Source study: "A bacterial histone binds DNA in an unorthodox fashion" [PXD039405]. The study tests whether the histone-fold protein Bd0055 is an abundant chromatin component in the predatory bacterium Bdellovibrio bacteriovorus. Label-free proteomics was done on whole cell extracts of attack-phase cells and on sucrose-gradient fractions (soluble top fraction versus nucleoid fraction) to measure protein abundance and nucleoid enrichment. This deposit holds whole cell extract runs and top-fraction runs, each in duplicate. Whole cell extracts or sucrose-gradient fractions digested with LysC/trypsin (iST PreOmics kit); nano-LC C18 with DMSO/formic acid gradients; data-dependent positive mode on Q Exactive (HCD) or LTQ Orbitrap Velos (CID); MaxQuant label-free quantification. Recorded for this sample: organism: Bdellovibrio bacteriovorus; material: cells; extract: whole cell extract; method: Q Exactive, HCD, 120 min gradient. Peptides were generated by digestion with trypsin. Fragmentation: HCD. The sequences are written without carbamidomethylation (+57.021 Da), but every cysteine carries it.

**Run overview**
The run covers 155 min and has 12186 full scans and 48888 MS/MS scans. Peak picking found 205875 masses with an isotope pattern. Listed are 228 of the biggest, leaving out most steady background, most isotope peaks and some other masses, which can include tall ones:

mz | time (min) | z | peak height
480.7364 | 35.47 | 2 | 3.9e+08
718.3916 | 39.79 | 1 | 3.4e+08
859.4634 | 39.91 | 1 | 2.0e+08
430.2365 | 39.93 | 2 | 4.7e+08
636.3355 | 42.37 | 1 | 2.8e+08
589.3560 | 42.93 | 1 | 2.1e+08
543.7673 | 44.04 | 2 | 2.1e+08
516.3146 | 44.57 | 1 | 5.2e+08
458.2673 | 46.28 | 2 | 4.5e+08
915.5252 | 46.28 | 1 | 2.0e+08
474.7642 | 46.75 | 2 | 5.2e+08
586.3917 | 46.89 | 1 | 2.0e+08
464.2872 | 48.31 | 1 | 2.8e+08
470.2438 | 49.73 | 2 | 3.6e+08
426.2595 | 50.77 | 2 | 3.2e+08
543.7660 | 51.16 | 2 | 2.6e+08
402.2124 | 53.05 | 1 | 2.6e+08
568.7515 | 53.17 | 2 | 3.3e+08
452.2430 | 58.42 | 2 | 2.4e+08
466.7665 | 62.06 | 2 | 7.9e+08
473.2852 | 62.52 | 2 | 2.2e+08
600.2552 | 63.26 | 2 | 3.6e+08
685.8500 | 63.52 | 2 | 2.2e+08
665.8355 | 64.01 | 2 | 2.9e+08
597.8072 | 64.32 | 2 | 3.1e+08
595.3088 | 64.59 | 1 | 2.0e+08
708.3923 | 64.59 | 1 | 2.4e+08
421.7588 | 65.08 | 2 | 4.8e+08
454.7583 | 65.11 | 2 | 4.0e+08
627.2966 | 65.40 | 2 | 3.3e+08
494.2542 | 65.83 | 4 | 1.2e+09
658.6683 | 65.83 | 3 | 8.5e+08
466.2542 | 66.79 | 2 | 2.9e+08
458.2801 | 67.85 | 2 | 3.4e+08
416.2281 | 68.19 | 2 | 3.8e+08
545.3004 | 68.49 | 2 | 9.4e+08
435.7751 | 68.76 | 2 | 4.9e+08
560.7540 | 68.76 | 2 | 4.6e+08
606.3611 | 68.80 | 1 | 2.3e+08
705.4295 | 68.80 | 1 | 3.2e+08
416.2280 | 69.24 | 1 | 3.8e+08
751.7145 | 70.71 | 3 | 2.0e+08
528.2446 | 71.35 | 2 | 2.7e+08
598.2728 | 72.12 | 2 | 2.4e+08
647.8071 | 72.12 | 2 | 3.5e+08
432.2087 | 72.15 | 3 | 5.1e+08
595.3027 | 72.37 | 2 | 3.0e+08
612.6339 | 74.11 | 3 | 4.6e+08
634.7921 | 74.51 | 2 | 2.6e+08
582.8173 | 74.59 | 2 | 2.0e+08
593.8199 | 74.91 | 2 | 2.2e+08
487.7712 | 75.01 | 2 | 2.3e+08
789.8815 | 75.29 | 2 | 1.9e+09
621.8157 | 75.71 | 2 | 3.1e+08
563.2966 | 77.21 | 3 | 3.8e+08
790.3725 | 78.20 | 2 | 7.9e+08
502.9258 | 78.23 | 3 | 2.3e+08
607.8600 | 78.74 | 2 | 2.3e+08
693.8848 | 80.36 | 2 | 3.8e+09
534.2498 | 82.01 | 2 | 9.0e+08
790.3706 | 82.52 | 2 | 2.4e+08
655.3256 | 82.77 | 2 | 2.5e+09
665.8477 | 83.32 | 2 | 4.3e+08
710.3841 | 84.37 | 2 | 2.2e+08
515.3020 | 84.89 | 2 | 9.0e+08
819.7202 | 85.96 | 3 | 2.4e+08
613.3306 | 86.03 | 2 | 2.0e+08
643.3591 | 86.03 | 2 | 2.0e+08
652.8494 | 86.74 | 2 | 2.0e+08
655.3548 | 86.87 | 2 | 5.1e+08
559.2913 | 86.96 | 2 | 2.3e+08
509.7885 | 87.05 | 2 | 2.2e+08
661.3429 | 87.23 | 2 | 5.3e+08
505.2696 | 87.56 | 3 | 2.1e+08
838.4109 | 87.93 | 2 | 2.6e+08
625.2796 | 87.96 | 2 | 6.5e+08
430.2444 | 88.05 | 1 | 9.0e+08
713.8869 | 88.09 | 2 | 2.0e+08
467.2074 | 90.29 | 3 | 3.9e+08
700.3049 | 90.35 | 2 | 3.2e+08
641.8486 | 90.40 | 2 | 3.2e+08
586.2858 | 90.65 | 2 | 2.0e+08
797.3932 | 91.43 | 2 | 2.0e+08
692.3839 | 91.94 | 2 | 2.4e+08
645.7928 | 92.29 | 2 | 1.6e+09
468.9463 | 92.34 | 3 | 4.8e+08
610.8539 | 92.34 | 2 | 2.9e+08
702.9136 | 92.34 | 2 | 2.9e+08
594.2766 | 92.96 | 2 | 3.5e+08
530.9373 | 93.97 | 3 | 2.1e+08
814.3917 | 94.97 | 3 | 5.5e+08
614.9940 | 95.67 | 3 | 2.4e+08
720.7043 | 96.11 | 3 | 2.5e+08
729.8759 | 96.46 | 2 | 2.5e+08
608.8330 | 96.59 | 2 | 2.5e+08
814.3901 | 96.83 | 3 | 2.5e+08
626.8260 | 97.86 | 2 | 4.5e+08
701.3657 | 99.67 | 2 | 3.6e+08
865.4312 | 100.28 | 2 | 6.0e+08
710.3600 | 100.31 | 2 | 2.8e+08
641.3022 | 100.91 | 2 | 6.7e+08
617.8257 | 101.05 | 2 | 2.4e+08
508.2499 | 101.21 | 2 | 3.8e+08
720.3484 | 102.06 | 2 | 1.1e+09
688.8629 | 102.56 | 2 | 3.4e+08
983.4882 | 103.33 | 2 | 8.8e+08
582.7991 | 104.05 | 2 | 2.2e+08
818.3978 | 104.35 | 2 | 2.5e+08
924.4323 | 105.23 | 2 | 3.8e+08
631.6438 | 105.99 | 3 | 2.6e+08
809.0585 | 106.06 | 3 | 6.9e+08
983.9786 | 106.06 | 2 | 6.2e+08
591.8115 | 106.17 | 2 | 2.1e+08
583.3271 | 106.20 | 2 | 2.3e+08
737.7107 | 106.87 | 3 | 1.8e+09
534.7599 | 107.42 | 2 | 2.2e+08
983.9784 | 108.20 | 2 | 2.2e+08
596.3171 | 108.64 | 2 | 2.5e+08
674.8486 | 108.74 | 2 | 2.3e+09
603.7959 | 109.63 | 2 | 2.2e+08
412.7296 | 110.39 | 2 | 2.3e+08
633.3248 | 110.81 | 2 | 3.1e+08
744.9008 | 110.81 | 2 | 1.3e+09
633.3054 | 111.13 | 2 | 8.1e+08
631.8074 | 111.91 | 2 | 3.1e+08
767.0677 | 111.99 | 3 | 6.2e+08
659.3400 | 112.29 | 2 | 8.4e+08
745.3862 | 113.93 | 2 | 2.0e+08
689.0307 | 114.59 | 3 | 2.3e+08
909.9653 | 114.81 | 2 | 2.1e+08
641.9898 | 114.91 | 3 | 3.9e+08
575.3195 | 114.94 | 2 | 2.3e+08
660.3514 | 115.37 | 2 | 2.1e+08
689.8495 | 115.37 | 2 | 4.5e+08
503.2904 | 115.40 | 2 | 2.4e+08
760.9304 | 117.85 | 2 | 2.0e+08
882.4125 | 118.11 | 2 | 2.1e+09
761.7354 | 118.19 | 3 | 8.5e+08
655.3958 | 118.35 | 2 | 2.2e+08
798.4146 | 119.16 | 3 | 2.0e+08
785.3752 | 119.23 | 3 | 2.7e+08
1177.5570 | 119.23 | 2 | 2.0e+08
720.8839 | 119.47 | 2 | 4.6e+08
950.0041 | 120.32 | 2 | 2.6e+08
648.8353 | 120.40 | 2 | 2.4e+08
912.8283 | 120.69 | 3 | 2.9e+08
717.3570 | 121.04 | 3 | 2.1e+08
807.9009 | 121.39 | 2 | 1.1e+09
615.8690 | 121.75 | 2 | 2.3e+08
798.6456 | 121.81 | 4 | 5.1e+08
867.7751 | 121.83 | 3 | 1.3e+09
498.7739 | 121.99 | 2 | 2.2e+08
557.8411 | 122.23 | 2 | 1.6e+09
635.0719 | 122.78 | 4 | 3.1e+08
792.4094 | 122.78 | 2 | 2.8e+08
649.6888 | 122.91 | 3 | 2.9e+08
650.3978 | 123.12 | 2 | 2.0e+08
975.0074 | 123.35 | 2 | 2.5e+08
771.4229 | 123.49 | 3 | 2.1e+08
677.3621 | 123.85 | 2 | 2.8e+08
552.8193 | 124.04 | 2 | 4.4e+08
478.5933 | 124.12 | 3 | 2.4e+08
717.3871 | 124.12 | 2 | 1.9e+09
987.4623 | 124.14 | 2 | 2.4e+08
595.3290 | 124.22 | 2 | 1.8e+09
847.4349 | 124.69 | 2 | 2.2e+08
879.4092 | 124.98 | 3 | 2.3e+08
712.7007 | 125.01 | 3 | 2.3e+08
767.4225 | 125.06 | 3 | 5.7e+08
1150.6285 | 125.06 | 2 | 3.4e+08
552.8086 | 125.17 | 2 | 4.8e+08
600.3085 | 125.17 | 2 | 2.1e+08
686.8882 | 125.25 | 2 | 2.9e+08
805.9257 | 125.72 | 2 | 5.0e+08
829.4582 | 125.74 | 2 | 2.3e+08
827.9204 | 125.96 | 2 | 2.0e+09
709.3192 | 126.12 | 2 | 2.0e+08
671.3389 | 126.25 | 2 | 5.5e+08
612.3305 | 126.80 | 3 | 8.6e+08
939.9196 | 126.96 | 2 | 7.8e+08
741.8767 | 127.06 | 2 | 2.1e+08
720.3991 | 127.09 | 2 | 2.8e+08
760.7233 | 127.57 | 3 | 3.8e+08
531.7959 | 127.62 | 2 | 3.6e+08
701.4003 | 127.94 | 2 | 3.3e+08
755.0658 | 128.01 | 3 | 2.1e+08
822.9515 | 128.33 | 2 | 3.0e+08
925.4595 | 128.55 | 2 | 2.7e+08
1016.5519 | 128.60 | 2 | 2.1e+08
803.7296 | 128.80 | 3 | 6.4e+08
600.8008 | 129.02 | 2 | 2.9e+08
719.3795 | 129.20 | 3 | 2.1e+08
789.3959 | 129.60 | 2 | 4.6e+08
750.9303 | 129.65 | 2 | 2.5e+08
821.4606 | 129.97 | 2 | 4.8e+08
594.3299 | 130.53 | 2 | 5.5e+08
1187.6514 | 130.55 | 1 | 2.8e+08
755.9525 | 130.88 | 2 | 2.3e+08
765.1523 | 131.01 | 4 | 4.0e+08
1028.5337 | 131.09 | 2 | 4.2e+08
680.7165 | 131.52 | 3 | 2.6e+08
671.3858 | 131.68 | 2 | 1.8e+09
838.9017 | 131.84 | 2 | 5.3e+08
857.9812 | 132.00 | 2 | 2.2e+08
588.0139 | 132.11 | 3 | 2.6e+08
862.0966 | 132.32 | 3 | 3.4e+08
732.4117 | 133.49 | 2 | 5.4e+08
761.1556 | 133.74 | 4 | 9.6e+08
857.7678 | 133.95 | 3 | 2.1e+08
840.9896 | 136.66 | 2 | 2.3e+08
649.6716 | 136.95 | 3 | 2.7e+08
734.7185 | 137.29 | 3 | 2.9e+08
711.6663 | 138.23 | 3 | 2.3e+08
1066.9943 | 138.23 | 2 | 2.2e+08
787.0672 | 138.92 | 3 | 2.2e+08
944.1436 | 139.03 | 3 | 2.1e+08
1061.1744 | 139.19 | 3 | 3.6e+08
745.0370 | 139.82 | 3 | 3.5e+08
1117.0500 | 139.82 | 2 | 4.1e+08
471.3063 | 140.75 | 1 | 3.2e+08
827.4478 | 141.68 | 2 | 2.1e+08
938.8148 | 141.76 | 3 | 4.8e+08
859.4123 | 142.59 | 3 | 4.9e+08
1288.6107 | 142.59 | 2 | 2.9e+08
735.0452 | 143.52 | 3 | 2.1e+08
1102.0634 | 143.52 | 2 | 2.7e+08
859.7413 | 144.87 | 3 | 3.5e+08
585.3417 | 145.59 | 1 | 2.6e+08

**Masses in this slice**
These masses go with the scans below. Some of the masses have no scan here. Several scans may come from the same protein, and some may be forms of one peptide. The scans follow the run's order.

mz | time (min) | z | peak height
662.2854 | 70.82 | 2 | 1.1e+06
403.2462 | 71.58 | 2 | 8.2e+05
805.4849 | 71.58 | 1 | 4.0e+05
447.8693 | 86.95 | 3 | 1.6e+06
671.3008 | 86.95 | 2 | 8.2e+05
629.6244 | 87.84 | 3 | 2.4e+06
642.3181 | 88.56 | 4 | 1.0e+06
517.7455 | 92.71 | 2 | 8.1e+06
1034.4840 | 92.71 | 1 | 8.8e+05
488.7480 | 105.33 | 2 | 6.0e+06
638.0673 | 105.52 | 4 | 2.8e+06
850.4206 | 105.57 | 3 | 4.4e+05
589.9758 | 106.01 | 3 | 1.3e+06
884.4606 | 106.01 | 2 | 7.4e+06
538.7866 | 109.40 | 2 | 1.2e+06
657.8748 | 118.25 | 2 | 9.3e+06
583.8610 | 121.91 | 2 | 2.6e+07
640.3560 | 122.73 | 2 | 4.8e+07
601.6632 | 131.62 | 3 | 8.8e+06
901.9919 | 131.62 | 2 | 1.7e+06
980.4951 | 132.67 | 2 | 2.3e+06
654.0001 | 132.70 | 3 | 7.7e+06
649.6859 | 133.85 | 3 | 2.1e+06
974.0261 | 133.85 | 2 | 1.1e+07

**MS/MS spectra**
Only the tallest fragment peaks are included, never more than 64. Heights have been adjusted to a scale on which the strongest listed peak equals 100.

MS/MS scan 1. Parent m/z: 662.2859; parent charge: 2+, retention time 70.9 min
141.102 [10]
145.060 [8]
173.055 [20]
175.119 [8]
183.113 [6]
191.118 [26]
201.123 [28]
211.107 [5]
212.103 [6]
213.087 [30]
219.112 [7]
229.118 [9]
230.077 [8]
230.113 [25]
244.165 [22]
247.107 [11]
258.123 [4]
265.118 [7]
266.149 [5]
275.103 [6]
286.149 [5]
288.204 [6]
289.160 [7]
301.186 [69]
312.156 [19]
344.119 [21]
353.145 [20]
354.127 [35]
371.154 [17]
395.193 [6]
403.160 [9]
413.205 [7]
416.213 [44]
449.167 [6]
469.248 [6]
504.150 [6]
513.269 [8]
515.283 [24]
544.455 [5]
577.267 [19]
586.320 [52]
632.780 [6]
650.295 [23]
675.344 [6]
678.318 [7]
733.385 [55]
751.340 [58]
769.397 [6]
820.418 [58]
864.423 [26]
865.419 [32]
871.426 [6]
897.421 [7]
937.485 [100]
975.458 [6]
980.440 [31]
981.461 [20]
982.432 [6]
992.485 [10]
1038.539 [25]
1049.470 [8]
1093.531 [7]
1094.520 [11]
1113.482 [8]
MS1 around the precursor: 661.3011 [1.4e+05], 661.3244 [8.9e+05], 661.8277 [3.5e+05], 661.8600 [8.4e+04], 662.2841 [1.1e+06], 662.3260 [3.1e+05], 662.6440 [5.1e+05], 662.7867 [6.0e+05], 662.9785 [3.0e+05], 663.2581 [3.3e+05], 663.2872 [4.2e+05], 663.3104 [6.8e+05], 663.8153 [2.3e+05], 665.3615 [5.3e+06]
Best hit: DGGNCSFAVDGPK (99%)
Fragment assignments: 145.060 -> a2, 173.055 -> b2, 230.077 -> b3, 244.165 -> y2, 301.186 -> y3, 344.119 -> b4, 416.213 -> y4, 504.150 -> b5, 515.283 -> y5, 586.320 -> y6, 733.385 -> y7, 820.418 -> y8, 980.440 -> y9

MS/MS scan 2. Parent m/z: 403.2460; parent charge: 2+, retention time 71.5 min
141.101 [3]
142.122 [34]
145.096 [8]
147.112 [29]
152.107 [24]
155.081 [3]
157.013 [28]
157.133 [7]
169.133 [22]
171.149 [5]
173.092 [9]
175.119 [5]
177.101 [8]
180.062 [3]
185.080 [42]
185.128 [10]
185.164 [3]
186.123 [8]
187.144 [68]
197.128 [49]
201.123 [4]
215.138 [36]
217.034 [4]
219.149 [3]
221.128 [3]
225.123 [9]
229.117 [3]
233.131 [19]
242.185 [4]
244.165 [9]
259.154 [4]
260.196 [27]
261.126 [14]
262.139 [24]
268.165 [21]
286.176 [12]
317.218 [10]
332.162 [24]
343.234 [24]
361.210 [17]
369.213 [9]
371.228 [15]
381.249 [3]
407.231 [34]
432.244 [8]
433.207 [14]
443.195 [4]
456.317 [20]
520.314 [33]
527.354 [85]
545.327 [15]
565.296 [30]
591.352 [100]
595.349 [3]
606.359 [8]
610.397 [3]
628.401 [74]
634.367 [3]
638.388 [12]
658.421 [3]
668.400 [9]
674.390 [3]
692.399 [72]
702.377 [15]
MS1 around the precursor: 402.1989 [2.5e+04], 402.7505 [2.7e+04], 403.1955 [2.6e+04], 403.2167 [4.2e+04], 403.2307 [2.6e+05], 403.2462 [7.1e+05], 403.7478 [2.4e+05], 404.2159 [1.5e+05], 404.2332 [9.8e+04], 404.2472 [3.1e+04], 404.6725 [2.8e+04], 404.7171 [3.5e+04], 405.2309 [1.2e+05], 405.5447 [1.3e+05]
Best hit: LTALM[Oxidation]LK (99%)
Fragment assignments: 145.096 -> internal TA-CO, 147.112 -> y1, 155.081 -> internal TA-H2O, 157.133 -> internal AL-CO, 173.092 -> internal TA, 185.128 -> internal AL, 187.144 -> a2, 197.128 -> b2-H2O, 215.138 -> b2, 233.131 -> internal LM[Oxidation]-CO, 242.185 -> y2-H2O, 260.196 -> y2, 261.126 -> internal LM[Oxidation], 268.165 -> b3-H2O, 286.176 -> b3, 332.162 -> internal ALM[Oxidation], 343.234 -> y3-CH4SO, 381.249 -> b4-H2O, 407.231 -> y3, 433.207 -> internal TALM[Oxidation], 456.317 -> y4-CH4SO, 520.314 -> y4, 527.354 -> y5-CH4SO, 591.352 -> y5, 628.401 -> y6-CH4SO, 674.390 -> y6-H2O, 692.399 -> y6

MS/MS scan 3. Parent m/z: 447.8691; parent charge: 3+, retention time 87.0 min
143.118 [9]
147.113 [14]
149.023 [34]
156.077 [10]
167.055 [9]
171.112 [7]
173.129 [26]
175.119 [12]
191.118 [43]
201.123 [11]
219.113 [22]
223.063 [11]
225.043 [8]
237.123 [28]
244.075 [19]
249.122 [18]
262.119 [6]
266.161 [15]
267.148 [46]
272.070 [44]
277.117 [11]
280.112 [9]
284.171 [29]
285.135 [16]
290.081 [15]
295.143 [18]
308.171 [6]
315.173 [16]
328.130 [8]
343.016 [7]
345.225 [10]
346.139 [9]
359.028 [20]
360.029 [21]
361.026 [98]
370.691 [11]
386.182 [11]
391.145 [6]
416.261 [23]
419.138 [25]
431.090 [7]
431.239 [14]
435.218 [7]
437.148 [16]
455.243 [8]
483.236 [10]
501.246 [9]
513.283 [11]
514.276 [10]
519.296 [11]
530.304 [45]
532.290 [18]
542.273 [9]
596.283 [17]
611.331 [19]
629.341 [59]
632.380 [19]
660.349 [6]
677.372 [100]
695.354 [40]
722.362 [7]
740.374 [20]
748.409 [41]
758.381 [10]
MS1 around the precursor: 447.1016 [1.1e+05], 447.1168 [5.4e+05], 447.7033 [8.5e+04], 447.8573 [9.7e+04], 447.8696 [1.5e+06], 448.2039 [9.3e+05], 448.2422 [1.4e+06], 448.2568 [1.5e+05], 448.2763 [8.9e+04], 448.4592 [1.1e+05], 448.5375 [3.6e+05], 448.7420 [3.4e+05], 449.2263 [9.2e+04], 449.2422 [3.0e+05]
Best hit: ECFFEPTFHK (99%)
Fragment assignments: 147.113 -> y1, 266.161 -> y2-H2O, 267.148 -> y2-NH3, 272.070 -> b2-H2O, 284.171 -> y2, 290.081 -> b2, 315.173 -> y5 2+, 370.691 -> y6-H2O 2+, 386.182 -> internal TFH, 419.138 -> b3-H2O, 431.239 -> y3, 437.148 -> b3, 483.236 -> internal PTFH, 514.276 -> y4-H2O, 532.290 -> y4, 611.331 -> y5-H2O, 629.341 -> y5, 740.374 -> y6-H2O, 758.381 -> y6

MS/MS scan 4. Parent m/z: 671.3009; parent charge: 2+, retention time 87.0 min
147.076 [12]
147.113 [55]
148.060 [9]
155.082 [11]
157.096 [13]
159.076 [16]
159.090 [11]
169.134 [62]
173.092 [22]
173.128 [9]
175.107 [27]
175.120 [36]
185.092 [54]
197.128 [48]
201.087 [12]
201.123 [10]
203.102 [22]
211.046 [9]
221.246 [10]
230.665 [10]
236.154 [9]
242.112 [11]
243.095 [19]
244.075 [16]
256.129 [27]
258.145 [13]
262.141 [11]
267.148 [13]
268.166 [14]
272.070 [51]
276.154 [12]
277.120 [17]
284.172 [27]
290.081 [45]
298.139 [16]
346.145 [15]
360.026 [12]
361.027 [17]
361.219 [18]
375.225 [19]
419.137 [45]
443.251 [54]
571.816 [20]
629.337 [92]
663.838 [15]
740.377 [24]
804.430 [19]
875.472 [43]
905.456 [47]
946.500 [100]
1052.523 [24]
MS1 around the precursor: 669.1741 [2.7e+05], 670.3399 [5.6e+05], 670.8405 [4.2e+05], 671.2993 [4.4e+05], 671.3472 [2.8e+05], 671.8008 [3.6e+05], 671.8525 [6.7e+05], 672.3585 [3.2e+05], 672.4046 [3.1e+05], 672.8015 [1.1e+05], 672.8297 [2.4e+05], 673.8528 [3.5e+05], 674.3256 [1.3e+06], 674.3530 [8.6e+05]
Same neutral mass as scan 3, in a different charge state and at about the same time. Shared peaks include that scan's b2, y1, y2 and y5.
Best hit: ECFFEPTFHK (99%)
Fragment assignments: 147.113 -> y1, 267.148 -> y2-NH3, 272.070 -> b2-H2O, 284.172 -> y2, 290.081 -> b2, 419.137 -> b3-H2O, 629.337 -> y5, 740.377 -> y6-H2O, 905.456 -> y7, 1052.523 -> y8
Another precursor seems to contribute: AEPVAAAEQVMVK (2+), giving 201.087 -> b2, 298.139 -> b3, 804.430 -> y7, 875.472 -> y8, 946.500 -> y9

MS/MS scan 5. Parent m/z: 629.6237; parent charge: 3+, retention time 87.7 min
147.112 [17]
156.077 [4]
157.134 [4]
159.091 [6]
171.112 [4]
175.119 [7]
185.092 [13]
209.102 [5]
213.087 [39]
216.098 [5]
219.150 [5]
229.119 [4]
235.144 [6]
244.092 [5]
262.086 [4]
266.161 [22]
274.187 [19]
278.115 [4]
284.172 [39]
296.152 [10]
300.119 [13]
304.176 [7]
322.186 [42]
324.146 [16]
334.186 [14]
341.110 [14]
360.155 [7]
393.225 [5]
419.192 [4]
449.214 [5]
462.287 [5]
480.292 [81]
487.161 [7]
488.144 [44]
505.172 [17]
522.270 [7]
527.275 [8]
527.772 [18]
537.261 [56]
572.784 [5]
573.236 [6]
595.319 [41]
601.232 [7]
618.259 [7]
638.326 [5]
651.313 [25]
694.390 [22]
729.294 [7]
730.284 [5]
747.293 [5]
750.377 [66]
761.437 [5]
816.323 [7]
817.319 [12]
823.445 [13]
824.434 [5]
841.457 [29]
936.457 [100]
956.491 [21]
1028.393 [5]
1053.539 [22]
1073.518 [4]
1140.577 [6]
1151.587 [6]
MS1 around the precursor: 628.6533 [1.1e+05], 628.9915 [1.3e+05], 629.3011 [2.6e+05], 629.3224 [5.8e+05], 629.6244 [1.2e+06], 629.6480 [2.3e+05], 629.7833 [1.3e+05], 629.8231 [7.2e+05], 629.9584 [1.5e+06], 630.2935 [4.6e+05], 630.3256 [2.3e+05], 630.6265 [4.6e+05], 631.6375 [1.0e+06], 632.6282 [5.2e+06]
Best hit: QDNM[Oxidation]IESPDFVDPVHK (99%)
Fragment assignments: 147.112 -> y1, 185.092 -> internal SP, 213.087 -> internal PD, 216.098 -> a2, 244.092 -> b2, 262.086 -> internal NM[Oxidation], 266.161 -> y2-H2O, 284.172 -> y2, 300.119 -> internal SPD, 334.186 -> internal PVH, 341.110 -> b3-NH3, 360.155 -> internal PDF, 449.214 -> internal DPVH, 480.292 -> y4, 487.161 -> b4-H2O, 488.144 -> b4-NH3, 505.172 -> b4, 527.275 -> y9 2+, 595.319 -> y5, 601.232 -> b5-NH3, 618.259 -> b5, 694.390 -> y6, 729.294 -> b6-H2O, 730.284 -> b6-NH3, 747.293 -> b6, 816.323 -> b7-H2O, 817.319 -> b7-NH3, 823.445 -> y7-H2O, 824.434 -> y7-NH3, 841.457 -> y7, 956.491 -> y8, 1028.393 -> b9-H2O, 1053.539 -> y9, 1140.577 -> y10

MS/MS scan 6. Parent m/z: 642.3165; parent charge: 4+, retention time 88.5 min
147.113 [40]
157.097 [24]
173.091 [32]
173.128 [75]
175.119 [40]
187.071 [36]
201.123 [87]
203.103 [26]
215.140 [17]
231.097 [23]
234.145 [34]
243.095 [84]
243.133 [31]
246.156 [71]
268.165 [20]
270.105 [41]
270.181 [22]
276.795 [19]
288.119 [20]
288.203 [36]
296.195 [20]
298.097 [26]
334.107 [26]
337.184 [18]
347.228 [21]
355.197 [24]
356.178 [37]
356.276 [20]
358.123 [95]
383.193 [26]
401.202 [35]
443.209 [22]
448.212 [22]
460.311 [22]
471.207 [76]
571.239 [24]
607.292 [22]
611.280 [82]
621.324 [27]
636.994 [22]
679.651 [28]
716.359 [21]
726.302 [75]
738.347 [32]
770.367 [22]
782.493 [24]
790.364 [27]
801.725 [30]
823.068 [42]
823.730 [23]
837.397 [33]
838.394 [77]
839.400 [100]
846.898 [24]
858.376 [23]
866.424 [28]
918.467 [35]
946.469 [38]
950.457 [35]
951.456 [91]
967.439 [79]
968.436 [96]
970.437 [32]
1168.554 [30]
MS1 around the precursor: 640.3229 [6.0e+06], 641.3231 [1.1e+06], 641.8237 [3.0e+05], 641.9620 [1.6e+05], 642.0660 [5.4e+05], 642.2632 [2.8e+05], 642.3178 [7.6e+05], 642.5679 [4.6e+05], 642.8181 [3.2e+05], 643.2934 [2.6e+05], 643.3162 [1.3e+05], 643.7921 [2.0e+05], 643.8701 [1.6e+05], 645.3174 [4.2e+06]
Best hit: VGLVCHPASVDENLQHSM[Oxidation]DLLSK at M+1 (90%)
Fragment assignments: 147.113 -> y1, 157.097 -> b2, 234.145 -> y2, 270.181 -> b3, 347.228 -> y3, 460.311 -> y4, 946.469 -> y8, 950.457 -> y17 2+

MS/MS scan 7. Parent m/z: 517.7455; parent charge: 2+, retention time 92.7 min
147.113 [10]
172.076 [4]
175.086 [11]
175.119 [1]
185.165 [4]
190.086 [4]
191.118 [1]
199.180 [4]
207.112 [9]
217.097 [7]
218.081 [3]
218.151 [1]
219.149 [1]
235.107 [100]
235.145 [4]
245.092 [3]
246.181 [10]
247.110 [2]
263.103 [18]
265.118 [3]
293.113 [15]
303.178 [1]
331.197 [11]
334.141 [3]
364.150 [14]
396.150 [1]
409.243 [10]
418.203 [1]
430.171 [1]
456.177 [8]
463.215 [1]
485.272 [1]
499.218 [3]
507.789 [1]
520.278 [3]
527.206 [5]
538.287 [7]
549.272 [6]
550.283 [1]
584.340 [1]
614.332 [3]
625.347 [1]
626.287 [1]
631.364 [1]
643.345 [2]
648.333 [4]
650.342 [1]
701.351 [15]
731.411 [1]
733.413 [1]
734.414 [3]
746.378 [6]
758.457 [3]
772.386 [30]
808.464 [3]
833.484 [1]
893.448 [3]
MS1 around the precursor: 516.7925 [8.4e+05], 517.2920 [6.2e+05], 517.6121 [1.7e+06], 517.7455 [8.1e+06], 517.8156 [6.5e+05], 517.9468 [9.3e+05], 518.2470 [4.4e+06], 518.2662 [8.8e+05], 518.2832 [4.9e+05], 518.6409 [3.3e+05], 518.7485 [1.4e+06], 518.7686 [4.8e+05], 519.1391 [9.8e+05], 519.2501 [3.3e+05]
Best hit: DFAYEYVK (99%)
Fragment assignments: 147.113 -> y1, 235.107 -> a2, 245.092 -> b2-H2O, 246.181 -> y2, 263.103 -> b2, 265.118 -> internal YE-CO, 293.113 -> internal YE, 334.141 -> b3, 364.150 -> internal AYE, 409.243 -> y3, 456.177 -> internal YEY, 520.278 -> y4-H2O, 538.287 -> y4, 701.351 -> y5, 772.386 -> y6

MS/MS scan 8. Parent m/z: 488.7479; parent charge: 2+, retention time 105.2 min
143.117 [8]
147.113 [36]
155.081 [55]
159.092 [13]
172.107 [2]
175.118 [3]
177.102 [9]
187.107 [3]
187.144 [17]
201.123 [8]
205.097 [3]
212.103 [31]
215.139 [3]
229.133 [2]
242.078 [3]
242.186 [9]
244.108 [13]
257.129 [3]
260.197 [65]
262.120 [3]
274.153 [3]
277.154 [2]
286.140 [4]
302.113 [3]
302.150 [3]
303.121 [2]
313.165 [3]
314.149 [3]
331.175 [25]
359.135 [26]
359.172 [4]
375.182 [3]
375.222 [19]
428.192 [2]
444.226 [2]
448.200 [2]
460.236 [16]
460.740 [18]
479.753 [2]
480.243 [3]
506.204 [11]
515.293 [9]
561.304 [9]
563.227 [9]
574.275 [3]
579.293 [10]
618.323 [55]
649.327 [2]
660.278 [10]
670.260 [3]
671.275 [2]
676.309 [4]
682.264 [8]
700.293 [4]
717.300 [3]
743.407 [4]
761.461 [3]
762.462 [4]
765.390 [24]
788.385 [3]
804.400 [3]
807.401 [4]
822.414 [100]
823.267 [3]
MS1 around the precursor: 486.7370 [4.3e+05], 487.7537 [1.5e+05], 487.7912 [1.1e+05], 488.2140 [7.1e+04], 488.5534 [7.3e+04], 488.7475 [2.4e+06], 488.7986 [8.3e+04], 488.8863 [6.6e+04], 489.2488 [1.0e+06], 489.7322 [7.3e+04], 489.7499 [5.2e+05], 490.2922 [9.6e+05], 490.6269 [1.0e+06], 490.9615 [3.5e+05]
Best hit: GPGFGWDLK (99%)
Fragment assignments: 147.113 -> y1, 155.081 -> b2, 159.092 -> Imm-W, 177.102 -> internal GF-CO, 205.097 -> internal GF, 212.103 -> b3, 242.186 -> y2-H2O, 244.108 -> internal GW, 260.197 -> y2, 262.120 -> internal GFG, 302.113 -> internal WD, 302.150 -> internal PGF, 331.175 -> a4, 359.135 -> internal GWD, 359.172 -> b4, 375.222 -> y3, 448.200 -> internal GFGW, 460.236 -> y8 2+, 460.740 -> y8 2+ isotope, 506.204 -> internal FGWD, 561.304 -> y4, 618.323 -> y5, 660.278 -> internal PGFGWD, 717.300 -> b7, 765.390 -> y6, 804.400 -> y7-H2O, 822.414 -> y7

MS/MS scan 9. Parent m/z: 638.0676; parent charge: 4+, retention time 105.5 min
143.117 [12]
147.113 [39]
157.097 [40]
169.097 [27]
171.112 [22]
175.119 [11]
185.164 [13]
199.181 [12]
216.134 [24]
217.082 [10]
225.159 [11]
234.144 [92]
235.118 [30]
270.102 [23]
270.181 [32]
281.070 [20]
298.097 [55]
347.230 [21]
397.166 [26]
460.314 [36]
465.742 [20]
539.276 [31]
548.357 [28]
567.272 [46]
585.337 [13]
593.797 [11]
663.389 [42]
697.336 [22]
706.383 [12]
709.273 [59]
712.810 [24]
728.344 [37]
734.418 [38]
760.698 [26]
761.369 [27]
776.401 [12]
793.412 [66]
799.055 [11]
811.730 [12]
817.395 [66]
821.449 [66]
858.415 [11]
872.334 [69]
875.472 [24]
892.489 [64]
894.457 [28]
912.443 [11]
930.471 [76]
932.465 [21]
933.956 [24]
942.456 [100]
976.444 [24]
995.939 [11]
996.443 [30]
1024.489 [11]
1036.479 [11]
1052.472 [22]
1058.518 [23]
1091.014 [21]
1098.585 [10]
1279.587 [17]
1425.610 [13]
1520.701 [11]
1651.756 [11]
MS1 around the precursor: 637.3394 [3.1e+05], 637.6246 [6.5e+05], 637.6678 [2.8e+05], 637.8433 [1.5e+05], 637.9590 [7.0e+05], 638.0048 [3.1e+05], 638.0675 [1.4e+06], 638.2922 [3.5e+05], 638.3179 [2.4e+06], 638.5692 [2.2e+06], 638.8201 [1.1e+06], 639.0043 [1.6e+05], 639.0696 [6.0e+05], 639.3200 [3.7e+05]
Best hit: VGLVCHPASVDENLQHSMDLLSK (99%)
Fragment assignments: 143.117 -> internal GL-CO, 147.113 -> y1, 157.097 -> b2, 169.097 -> internal PA, 171.112 -> internal GL, 216.134 -> y2-H2O, 234.144 -> y2, 270.102 -> internal CH-CO, 270.181 -> b3, 298.097 -> internal CH, 347.230 -> y3, 397.166 -> internal VCH, 460.314 -> y4, 465.742 -> y8 2+, 706.383 -> y6, 760.698 -> y20 3+, 793.412 -> y7, 817.395 -> y22 3+, 858.415 -> y15 2+, 930.471 -> y8, 933.956 -> y17-NH3 2+, 942.456 -> y17 2+, 1036.479 -> b19-H2O 2+, 1058.518 -> y9, 1091.014 -> y19 2+
Another precursor seems to contribute: HPETDEYM[Oxidation]ASADLFLR (3+), giving 175.119 -> y1, 235.118 -> b2, 548.357 -> y4, 709.273 -> b6, 734.418 -> y6, 821.449 -> y7, 892.489 -> y8

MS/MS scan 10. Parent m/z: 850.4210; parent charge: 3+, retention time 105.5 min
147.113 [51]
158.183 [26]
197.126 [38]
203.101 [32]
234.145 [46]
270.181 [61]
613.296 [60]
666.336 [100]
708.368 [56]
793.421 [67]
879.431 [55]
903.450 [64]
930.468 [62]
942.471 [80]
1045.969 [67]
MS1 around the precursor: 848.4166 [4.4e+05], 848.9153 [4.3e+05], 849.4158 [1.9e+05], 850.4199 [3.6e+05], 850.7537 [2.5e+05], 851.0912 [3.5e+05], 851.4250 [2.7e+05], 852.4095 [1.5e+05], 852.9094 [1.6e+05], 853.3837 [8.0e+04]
Same neutral mass as scan 9, at another charge and at about the same time. The peaks in common include scan 9's b3, y1, y2, y7, y8 and y17 2+.
Best hit: VGLVCHPASVDENLQHSMDLLSK (90%)
Fragment assignments: 147.113 -> y1, 234.145 -> y2, 270.181 -> b3, 666.336 -> b6, 793.421 -> y7, 903.450 -> b9-H2O, 930.468 -> y8, 942.471 -> y17 2+

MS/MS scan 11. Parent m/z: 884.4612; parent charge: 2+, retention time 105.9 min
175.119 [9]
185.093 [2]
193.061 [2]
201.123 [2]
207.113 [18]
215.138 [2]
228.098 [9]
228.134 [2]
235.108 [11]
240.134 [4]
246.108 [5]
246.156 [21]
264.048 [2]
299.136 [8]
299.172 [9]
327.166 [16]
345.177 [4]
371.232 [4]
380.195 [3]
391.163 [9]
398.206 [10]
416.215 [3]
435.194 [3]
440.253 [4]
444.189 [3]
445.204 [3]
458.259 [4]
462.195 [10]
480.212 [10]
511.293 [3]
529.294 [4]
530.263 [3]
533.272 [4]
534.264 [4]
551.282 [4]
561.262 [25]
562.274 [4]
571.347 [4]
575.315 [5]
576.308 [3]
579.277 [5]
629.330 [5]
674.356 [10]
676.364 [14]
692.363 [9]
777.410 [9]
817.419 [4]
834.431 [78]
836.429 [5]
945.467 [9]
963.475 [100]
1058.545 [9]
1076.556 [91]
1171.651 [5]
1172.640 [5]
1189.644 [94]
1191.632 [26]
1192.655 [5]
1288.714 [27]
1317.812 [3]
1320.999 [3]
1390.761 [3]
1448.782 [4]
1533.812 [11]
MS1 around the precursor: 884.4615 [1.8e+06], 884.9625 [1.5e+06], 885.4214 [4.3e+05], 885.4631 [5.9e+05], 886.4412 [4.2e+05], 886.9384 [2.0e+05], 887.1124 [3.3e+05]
Best hit: AYSGTVLIEGTTLSEAR (99%)
Fragment assignments: 175.119 -> y1, 201.123 -> internal TV, 207.113 -> a2, 215.138 -> internal TL, 228.098 -> internal SGT-H2O, 235.108 -> b2, 246.108 -> internal SGT, 246.156 -> y2, 345.177 -> internal SGTV, 445.204 -> y4-NH3, 462.195 -> b5-H2O, 480.212 -> b5, 551.282 -> a6, 561.262 -> b6-H2O, 575.315 -> y5, 579.277 -> b6, 674.356 -> b7-H2O, 676.364 -> y6, 692.363 -> b7, 777.410 -> y7, 834.431 -> y8, 945.467 -> y9-H2O, 963.475 -> y9, 1058.545 -> y10-H2O, 1076.556 -> y10, 1189.644 -> y11, 1288.714 -> y12, 1533.812 -> y15

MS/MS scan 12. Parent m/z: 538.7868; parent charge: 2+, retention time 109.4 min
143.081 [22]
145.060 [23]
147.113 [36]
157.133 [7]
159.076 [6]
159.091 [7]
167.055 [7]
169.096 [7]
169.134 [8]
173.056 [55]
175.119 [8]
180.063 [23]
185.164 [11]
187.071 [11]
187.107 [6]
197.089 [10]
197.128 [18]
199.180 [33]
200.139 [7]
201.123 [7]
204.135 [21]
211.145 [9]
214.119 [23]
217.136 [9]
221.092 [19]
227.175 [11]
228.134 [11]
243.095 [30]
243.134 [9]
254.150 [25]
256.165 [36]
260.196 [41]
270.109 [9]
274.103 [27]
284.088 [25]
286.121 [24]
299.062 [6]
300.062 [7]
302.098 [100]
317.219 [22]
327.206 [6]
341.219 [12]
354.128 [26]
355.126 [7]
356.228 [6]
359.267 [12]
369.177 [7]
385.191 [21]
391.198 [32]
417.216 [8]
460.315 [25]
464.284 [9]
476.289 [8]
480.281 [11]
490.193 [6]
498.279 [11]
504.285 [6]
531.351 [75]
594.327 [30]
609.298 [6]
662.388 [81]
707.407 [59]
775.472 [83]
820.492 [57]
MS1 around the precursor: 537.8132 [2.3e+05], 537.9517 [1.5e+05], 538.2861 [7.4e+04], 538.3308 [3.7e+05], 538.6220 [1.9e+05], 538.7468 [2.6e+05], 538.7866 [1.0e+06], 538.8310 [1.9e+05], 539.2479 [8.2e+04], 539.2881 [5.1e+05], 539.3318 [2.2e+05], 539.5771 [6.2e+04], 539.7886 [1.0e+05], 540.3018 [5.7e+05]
Best hit: DGELMATVLK (99%)
Fragment assignments: 145.060 -> a2, 147.113 -> y1, 159.076 -> internal GE-CO, 173.056 -> b2, 187.071 -> internal GE, 201.123 -> internal TV, 243.134 -> internal EL, 260.196 -> y2, 274.103 -> a3, 284.088 -> b3-H2O, 302.098 -> b3, 359.267 -> y3, 417.216 -> internal LMAT, 460.315 -> y4, 531.351 -> y5, 662.388 -> y6, 775.472 -> y7
Another precursor seems to contribute: AAILINYLGK (2+), giving 143.081 -> b2, 204.135 -> y2, 256.165 -> b3, 317.219 -> y3, 480.281 -> y4, 594.327 -> y5, 707.407 -> y6, 820.492 -> y7

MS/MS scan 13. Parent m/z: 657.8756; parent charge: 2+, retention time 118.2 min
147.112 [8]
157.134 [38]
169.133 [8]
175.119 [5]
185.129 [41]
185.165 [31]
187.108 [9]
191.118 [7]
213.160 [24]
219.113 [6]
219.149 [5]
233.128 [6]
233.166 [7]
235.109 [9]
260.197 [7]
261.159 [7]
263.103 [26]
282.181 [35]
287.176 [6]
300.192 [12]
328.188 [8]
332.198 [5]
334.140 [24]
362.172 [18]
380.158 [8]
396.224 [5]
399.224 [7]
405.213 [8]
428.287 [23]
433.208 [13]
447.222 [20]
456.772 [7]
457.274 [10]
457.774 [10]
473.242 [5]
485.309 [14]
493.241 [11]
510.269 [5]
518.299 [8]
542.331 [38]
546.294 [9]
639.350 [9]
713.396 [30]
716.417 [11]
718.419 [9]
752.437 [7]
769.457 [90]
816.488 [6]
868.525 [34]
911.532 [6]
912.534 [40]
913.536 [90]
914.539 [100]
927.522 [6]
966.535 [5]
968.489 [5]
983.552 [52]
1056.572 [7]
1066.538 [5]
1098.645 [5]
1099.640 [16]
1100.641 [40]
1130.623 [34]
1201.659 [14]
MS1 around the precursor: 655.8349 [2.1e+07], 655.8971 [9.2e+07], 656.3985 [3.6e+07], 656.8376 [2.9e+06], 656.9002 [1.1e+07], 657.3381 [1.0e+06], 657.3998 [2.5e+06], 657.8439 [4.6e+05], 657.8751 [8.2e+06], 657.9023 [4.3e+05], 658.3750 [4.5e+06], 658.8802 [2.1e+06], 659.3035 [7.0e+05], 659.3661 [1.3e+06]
Best hit: LAFDVINGGPALK (99%)
Fragment assignments: 147.112 -> y1, 157.134 -> a2, 185.129 -> b2, 260.197 -> y2, 282.181 -> internal PAL, 328.188 -> internal DVI, 332.198 -> b3, 334.140 -> internal AFD, 362.172 -> internal FDV, 428.287 -> y4, 433.208 -> internal AFDV, 447.222 -> b4, 485.309 -> y5, 518.299 -> a5, 542.331 -> y6, 546.294 -> b5, 639.350 -> y7-NH3, 752.437 -> y8-NH3, 769.457 -> y8, 868.525 -> y9, 966.535 -> y10-NH3, 983.552 -> y10, 1130.623 -> y11, 1201.659 -> y12

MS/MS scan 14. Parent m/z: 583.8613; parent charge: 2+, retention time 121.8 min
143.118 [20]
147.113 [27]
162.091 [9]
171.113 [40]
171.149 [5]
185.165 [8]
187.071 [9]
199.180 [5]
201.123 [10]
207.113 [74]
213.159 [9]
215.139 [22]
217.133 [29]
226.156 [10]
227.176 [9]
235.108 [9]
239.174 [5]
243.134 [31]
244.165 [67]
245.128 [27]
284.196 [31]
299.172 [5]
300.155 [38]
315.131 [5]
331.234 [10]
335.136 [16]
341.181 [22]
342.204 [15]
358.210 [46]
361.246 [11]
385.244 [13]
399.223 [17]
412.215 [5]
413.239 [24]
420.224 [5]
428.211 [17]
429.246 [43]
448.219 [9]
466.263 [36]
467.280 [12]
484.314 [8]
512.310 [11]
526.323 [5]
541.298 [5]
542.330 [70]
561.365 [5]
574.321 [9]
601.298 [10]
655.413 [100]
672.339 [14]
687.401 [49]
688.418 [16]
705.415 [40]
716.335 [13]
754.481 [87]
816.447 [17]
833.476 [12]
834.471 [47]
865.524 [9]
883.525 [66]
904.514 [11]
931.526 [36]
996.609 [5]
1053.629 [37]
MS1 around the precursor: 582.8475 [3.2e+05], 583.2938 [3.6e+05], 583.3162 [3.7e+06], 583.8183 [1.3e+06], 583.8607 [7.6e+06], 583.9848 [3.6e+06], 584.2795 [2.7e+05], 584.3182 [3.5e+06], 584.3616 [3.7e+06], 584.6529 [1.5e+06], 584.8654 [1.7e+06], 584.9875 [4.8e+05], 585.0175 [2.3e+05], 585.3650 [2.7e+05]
Best hit: LGLEVLLANPK (99%)
Fragment assignments: 143.118 -> a2, 147.113 -> y1, 171.113 -> b2, 185.165 -> internal VL-CO, 199.180 -> internal LL-CO, 213.159 -> internal VL, 215.139 -> internal LE-CO, 226.156 -> y2-H2O, 227.176 -> internal LL, 243.134 -> internal LE, 244.165 -> y2, 284.196 -> b3, 299.172 -> internal LAN, 300.155 -> internal GLE, 341.181 -> y3-NH3, 342.204 -> internal LEV, 358.210 -> y3, 385.244 -> a4, 399.223 -> internal GLEV, 412.215 -> y4-NH3, 413.239 -> b4, 429.246 -> y4, 484.314 -> a5, 512.310 -> b5, 542.330 -> y5, 655.413 -> y6, 754.481 -> y7, 883.525 -> y8, 996.609 -> y9, 1053.629 -> y10

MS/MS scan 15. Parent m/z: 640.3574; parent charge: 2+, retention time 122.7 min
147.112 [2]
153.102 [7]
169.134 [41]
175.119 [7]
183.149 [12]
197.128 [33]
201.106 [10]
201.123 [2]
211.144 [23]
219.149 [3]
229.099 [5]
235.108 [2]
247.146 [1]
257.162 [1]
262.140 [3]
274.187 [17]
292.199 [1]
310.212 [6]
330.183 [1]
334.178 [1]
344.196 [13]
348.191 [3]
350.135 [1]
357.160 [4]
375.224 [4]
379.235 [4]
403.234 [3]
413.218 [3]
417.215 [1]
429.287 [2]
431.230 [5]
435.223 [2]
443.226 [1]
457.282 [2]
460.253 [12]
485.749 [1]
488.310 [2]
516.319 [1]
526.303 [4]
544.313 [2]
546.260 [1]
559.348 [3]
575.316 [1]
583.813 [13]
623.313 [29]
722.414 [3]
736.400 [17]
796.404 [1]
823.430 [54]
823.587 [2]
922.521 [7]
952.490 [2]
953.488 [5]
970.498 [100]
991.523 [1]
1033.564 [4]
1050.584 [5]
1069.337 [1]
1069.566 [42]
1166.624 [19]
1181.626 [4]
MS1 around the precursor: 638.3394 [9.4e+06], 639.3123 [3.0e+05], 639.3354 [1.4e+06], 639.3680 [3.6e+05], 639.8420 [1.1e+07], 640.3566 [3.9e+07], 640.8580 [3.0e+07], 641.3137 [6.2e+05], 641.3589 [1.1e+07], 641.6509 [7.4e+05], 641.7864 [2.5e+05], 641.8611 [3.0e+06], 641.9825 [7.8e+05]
Best hit: IPVFSLYGEVR (99%)
Fragment assignments: 169.134 -> internal PV-CO, 175.119 -> y1, 183.149 -> a2, 197.128 -> internal PV, 201.123 -> internal SL, 211.144 -> b2, 219.149 -> internal VF-CO, 235.108 -> internal FS, 247.146 -> internal VF, 257.162 -> y2-NH3, 274.187 -> y2, 292.199 -> b3-H2O, 310.212 -> b3, 330.183 -> internal FSL-H2O, 334.178 -> internal VFS, 344.196 -> internal PVF, 348.191 -> internal FSL, 350.135 -> internal YGE, 403.234 -> y3, 429.287 -> a4, 431.230 -> internal PVFS, 443.226 -> y4-NH3, 457.282 -> b4, 460.253 -> y4, 485.749 -> y8 2+, 516.319 -> a5, 526.303 -> b5-H2O, 544.313 -> b5, 583.813 -> y10 2+, 623.313 -> y5, 736.400 -> y6, 823.430 -> y7, 952.490 -> y8-H2O, 970.498 -> y8, 1069.566 -> y9, 1166.624 -> y10

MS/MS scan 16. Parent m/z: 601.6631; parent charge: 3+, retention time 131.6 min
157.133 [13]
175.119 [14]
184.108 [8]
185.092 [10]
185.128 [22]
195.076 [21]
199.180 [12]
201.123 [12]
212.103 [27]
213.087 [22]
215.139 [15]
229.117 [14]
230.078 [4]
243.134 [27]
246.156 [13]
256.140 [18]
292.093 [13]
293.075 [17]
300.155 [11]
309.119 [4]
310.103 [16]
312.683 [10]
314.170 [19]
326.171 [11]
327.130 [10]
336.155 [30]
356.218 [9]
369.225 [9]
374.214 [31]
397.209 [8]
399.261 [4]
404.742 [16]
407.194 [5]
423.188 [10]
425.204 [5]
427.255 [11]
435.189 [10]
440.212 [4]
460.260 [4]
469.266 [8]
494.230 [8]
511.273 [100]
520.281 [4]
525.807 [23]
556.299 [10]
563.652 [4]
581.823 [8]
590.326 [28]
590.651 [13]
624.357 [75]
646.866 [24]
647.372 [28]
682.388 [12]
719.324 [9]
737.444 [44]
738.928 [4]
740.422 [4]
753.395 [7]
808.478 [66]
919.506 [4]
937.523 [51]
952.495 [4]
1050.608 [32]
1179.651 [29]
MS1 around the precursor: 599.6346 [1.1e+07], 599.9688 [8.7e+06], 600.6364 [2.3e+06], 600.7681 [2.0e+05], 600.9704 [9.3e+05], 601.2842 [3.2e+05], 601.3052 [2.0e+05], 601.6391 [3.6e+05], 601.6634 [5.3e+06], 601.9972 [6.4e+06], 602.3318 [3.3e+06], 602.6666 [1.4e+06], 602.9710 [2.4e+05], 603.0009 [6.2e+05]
Best hit: NPDLALELEALLHQAR (99%)
Fragment assignments: 157.133 -> internal LA-CO, 175.119 -> y1, 184.108 -> a2, 185.092 -> internal PD-CO, 185.128 -> internal LA, 195.076 -> b2-NH3, 201.123 -> internal DL-CO, 212.103 -> b2, 213.087 -> internal PD, 215.139 -> internal LE-CO, 229.117 -> internal DL, 243.134 -> internal LE, 246.156 -> y2, 256.140 -> y4 2+, 300.155 -> internal DLA, 309.119 -> b3-H2O, 310.103 -> b3-NH3, 312.683 -> y5 2+, 314.170 -> internal ALE, 326.171 -> internal PDL, 327.130 -> b3, 356.218 -> internal LEL, 369.225 -> y6 2+, 374.214 -> y3, 397.209 -> internal PDLA, 404.742 -> y7 2+, 423.188 -> b4-NH3, 427.255 -> internal LALE, 440.212 -> b4, 460.260 -> y8-H2O 2+, 469.266 -> y8 2+, 494.230 -> b5-NH3, 511.273 -> y4, 525.807 -> y9 2+, 563.652 -> y15 3+, 590.326 -> y10 2+, 624.357 -> y5, 646.866 -> y11 2+, 647.372 -> y11 2+ isotope, 682.388 -> y12 2+, 737.444 -> y6, 738.928 -> y13 2+, 808.478 -> y7, 919.506 -> y8-H2O, 937.523 -> y8, 1050.608 -> y9, 1179.651 -> y10

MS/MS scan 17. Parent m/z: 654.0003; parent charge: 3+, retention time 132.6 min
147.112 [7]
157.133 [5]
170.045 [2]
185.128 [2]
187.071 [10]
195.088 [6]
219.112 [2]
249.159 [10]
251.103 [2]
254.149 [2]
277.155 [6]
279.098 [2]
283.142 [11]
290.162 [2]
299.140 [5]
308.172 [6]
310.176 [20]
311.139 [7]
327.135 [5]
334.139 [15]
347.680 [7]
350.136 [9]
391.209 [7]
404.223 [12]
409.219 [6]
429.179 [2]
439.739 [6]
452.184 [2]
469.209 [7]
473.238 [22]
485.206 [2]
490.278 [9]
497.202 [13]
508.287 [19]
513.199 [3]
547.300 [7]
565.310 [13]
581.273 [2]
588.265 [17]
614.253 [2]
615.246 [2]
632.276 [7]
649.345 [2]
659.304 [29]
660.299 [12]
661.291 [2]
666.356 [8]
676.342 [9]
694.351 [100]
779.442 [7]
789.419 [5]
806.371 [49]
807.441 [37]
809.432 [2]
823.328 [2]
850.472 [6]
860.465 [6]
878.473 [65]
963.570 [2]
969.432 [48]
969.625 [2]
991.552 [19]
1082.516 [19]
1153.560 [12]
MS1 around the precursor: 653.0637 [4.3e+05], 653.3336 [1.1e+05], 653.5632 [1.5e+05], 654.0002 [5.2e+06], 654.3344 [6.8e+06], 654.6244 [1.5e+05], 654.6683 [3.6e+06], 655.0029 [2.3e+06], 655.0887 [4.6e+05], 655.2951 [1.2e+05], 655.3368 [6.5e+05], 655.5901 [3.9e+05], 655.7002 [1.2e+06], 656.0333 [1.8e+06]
Best hit: HGLTVGELALYFADYYK (99%)
Fragment assignments: 147.112 -> y1, 157.133 -> internal LA-CO, 185.128 -> internal LA, 187.071 -> internal GE, 195.088 -> b2, 219.112 -> internal FA, 249.159 -> internal LY-CO, 251.103 -> internal DY-CO, 277.155 -> internal LY, 279.098 -> internal DY, 283.142 -> internal YF-CO, 290.162 -> b3-H2O, 299.140 -> internal YY-CO, 308.172 -> b3, 310.176 -> y2, 311.139 -> internal YF, 327.135 -> internal YY, 334.139 -> internal FAD, 347.680 -> b7 2+, 350.136 -> internal ADY, 391.209 -> b4-H2O, 404.223 -> b8 2+, 409.219 -> b4, 439.739 -> b9 2+, 473.238 -> y3, 490.278 -> b5-H2O, 497.202 -> internal YFAD, 508.287 -> b5, 513.199 -> internal ADYY, 547.300 -> b6-H2O, 565.310 -> b6, 588.265 -> y4, 659.304 -> y5, 666.356 -> a7, 676.342 -> b7-H2O, 694.351 -> b7, 779.442 -> a8, 789.419 -> b8-H2O, 806.371 -> y6, 807.441 -> b8, 850.472 -> a9, 860.465 -> b9-H2O, 878.473 -> b9, 969.432 -> y7, 991.552 -> b10, 1082.516 -> y8, 1153.560 -> y9

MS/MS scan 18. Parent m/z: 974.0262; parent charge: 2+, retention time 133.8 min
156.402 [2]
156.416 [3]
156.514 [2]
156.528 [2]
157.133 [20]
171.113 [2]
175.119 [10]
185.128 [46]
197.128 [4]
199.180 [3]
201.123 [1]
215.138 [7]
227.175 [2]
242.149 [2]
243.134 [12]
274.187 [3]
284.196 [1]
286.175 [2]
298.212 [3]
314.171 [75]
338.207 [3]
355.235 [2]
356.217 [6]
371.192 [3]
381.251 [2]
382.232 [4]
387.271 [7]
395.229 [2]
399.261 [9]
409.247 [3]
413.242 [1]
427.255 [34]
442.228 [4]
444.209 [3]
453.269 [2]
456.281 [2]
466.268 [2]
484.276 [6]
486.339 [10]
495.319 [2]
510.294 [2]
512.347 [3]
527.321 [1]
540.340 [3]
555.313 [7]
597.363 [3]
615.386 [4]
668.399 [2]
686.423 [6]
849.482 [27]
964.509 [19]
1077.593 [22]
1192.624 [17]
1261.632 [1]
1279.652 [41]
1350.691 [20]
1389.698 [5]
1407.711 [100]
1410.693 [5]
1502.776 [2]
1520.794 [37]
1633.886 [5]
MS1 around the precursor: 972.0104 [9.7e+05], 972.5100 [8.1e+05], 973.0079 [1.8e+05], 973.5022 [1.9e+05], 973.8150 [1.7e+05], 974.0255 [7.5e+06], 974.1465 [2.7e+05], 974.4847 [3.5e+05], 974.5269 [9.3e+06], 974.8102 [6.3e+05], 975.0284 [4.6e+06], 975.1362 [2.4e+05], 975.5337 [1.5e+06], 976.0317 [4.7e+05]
Best hit: ALEIIGASDIDYAEVLVR (99%)
Fragment assignments: 157.133 -> a2, 171.113 -> internal IG, 175.119 -> y1, 185.128 -> b2, 199.180 -> internal II-CO, 215.138 -> internal LE-CO, 227.175 -> internal II, 242.149 -> internal IGA, 243.134 -> internal LE, 274.187 -> y2, 284.196 -> internal IIG, 286.175 -> a3, 314.171 -> b3, 338.207 -> internal LEI-H2O, 355.235 -> internal IIGA, 356.217 -> internal LEI, 387.271 -> y3, 399.261 -> a4, 409.247 -> b4-H2O, 413.242 -> internal EIIG, 427.255 -> b4, 486.339 -> y4, 512.347 -> a5, 540.340 -> b5, 597.363 -> b6, 615.386 -> y5, 668.399 -> b7, 686.423 -> y6, 849.482 -> y7, 964.509 -> y8, 1077.593 -> y9, 1192.624 -> y10, 1261.632 -> b12, 1279.652 -> y11, 1350.691 -> y12, 1389.698 -> y13-H2O, 1407.711 -> y13, 1502.776 -> y14-H2O, 1520.794 -> y14, 1633.886 -> y15

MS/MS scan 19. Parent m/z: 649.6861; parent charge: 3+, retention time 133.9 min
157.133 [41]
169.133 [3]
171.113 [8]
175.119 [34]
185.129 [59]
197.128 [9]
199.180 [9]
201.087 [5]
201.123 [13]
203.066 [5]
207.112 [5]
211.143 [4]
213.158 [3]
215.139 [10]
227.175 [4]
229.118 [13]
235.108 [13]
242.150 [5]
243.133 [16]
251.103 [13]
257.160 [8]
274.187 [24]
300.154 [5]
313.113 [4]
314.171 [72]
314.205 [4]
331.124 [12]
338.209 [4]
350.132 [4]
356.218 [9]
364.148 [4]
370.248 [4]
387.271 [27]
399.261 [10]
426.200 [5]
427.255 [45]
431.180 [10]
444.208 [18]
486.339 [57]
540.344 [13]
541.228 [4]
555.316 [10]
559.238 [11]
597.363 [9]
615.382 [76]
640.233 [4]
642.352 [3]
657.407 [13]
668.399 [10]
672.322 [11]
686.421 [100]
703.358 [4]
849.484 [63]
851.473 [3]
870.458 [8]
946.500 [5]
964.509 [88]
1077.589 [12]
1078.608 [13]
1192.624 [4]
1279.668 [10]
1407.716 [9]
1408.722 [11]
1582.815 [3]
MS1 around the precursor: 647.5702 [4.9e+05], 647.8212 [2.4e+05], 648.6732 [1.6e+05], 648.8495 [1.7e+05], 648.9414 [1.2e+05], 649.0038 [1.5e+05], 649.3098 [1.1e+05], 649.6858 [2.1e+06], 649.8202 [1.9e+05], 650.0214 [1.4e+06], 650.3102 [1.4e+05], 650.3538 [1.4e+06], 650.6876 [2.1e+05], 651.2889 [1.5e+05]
The same neutral mass as scan 18, in a different charge state and at about the same time. The peaks in common include that scan's y5, y6, y7, y8, y9, y10, y11 and y13.
Best hit: ALEIIGASDIDYAEVLVR (99%)
Fragment assignments: 157.133 -> a2, 171.113 -> internal IG, 175.119 -> y1, 185.129 -> b2, 199.180 -> internal II-CO, 201.087 -> internal AE, 201.123 -> internal DI-CO, 203.066 -> internal SD, 207.112 -> internal YA-CO, 213.158 -> internal VL, 215.139 -> internal LE-CO, 227.175 -> internal II, 229.118 -> internal DI, 235.108 -> internal YA, 242.150 -> internal IGA, 243.133 -> internal LE, 257.160 -> y2-NH3, 274.187 -> y2, 300.154 -> internal AEV, 314.171 -> b3, 331.124 -> internal GASD, 338.209 -> internal LEI-H2O, 356.218 -> internal LEI, 364.148 -> internal YAE, 370.248 -> y3-NH3, 387.271 -> y3, 399.261 -> a4, 427.255 -> b4, 431.180 -> internal SDID, 486.339 -> y4, 540.344 -> b5, 597.363 -> b6, 615.382 -> y5, 668.399 -> b7, 686.421 -> y6, 849.484 -> y7, 870.458 -> b9, 946.500 -> y8-H2O, 964.509 -> y8, 1077.589 -> y9, 1192.624 -> y10, 1279.668 -> y11, 1407.716 -> y13, 1408.722 -> y13 isotope

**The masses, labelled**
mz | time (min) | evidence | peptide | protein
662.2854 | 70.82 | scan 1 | DGGNCSFAVDGPK | Putative lipoprotein (Q6MRQ4)
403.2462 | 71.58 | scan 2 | LTALM[Oxidation]LK | Putative membrane protein (Q6MRD6)
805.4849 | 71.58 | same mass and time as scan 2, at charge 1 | LTALM[Oxidation]LK | Putative membrane protein (Q6MRD6)
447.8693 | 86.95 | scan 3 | ECFFEPTFHK | Putative membrane protein (Q6MRD6)
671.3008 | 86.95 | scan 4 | ECFFEPTFHK | Putative membrane protein (Q6MRD6)
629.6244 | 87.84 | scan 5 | QDNM[Oxidation]IESPDFVDPVHK | Putative membrane protein (Q6MRD6)
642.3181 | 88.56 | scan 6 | VGLVCHPASVDENLQHSM[Oxidation]DLLSK at M+1 | Putative membrane protein (Q6MRD6)
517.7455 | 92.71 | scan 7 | DFAYEYVK | Putative membrane protein (Q6MRD6)
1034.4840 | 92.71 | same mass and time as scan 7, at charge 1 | DFAYEYVK | Putative membrane protein (Q6MRD6)
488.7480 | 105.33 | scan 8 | GPGFGWDLK | Putative membrane protein (Q6MRD6)
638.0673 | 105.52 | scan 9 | VGLVCHPASVDENLQHSMDLLSK | Putative membrane protein (Q6MRD6)
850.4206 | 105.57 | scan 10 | VGLVCHPASVDENLQHSMDLLSK | Putative membrane protein (Q6MRD6)
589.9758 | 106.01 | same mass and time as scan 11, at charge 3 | AYSGTVLIEGTTLSEAR | Putative membrane protein (Q6MRD6)
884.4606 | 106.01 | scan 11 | AYSGTVLIEGTTLSEAR | Putative membrane protein (Q6MRD6)
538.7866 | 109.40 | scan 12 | DGELMATVLK | Putative lipoprotein (Q6MRQ4)
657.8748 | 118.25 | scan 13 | LAFDVINGGPALK | Putative membrane protein (Q6MRD6)
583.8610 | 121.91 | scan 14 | LGLEVLLANPK | Putative membrane protein (Q6MRD6)
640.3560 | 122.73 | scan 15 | IPVFSLYGEVR | Putative membrane protein (Q6MRD6)
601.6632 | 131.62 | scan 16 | NPDLALELEALLHQAR | Putative lipoprotein (Q6MRQ4)
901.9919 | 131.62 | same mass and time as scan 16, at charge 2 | NPDLALELEALLHQAR | Putative lipoprotein (Q6MRQ4)
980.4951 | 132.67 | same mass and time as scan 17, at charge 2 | HGLTVGELALYFADYYK | Putative membrane protein (Q6MRD6)
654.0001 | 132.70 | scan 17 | HGLTVGELALYFADYYK | Putative membrane protein (Q6MRD6)
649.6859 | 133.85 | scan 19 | ALEIIGASDIDYAEVLVR | Putative membrane protein (Q6MRD6)
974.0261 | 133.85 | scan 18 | ALEIIGASDIDYAEVLVR | Putative membrane protein (Q6MRD6)

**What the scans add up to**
- Scans 1, 12 and 16: 3 peptides of Putative lipoprotein (Bd0020, Q6MRQ4). These scans cover residues 74-83, 111-123 and 192-207 of its 221 residues.
- Scans 2, 3, 4, 5, 6, 7, 8, 9, 10, 11, 13, 14, 15, 17, 18 and 19: 12 peptides of Putative membrane protein (Bd0152, Q6MRD6). These scans cover residues 3-13, 23-45, 64-90, 170-186, 204-212, 230-246, 251-268, 284-293, 321-327, 341-348 and 351-363 of its 397 residues.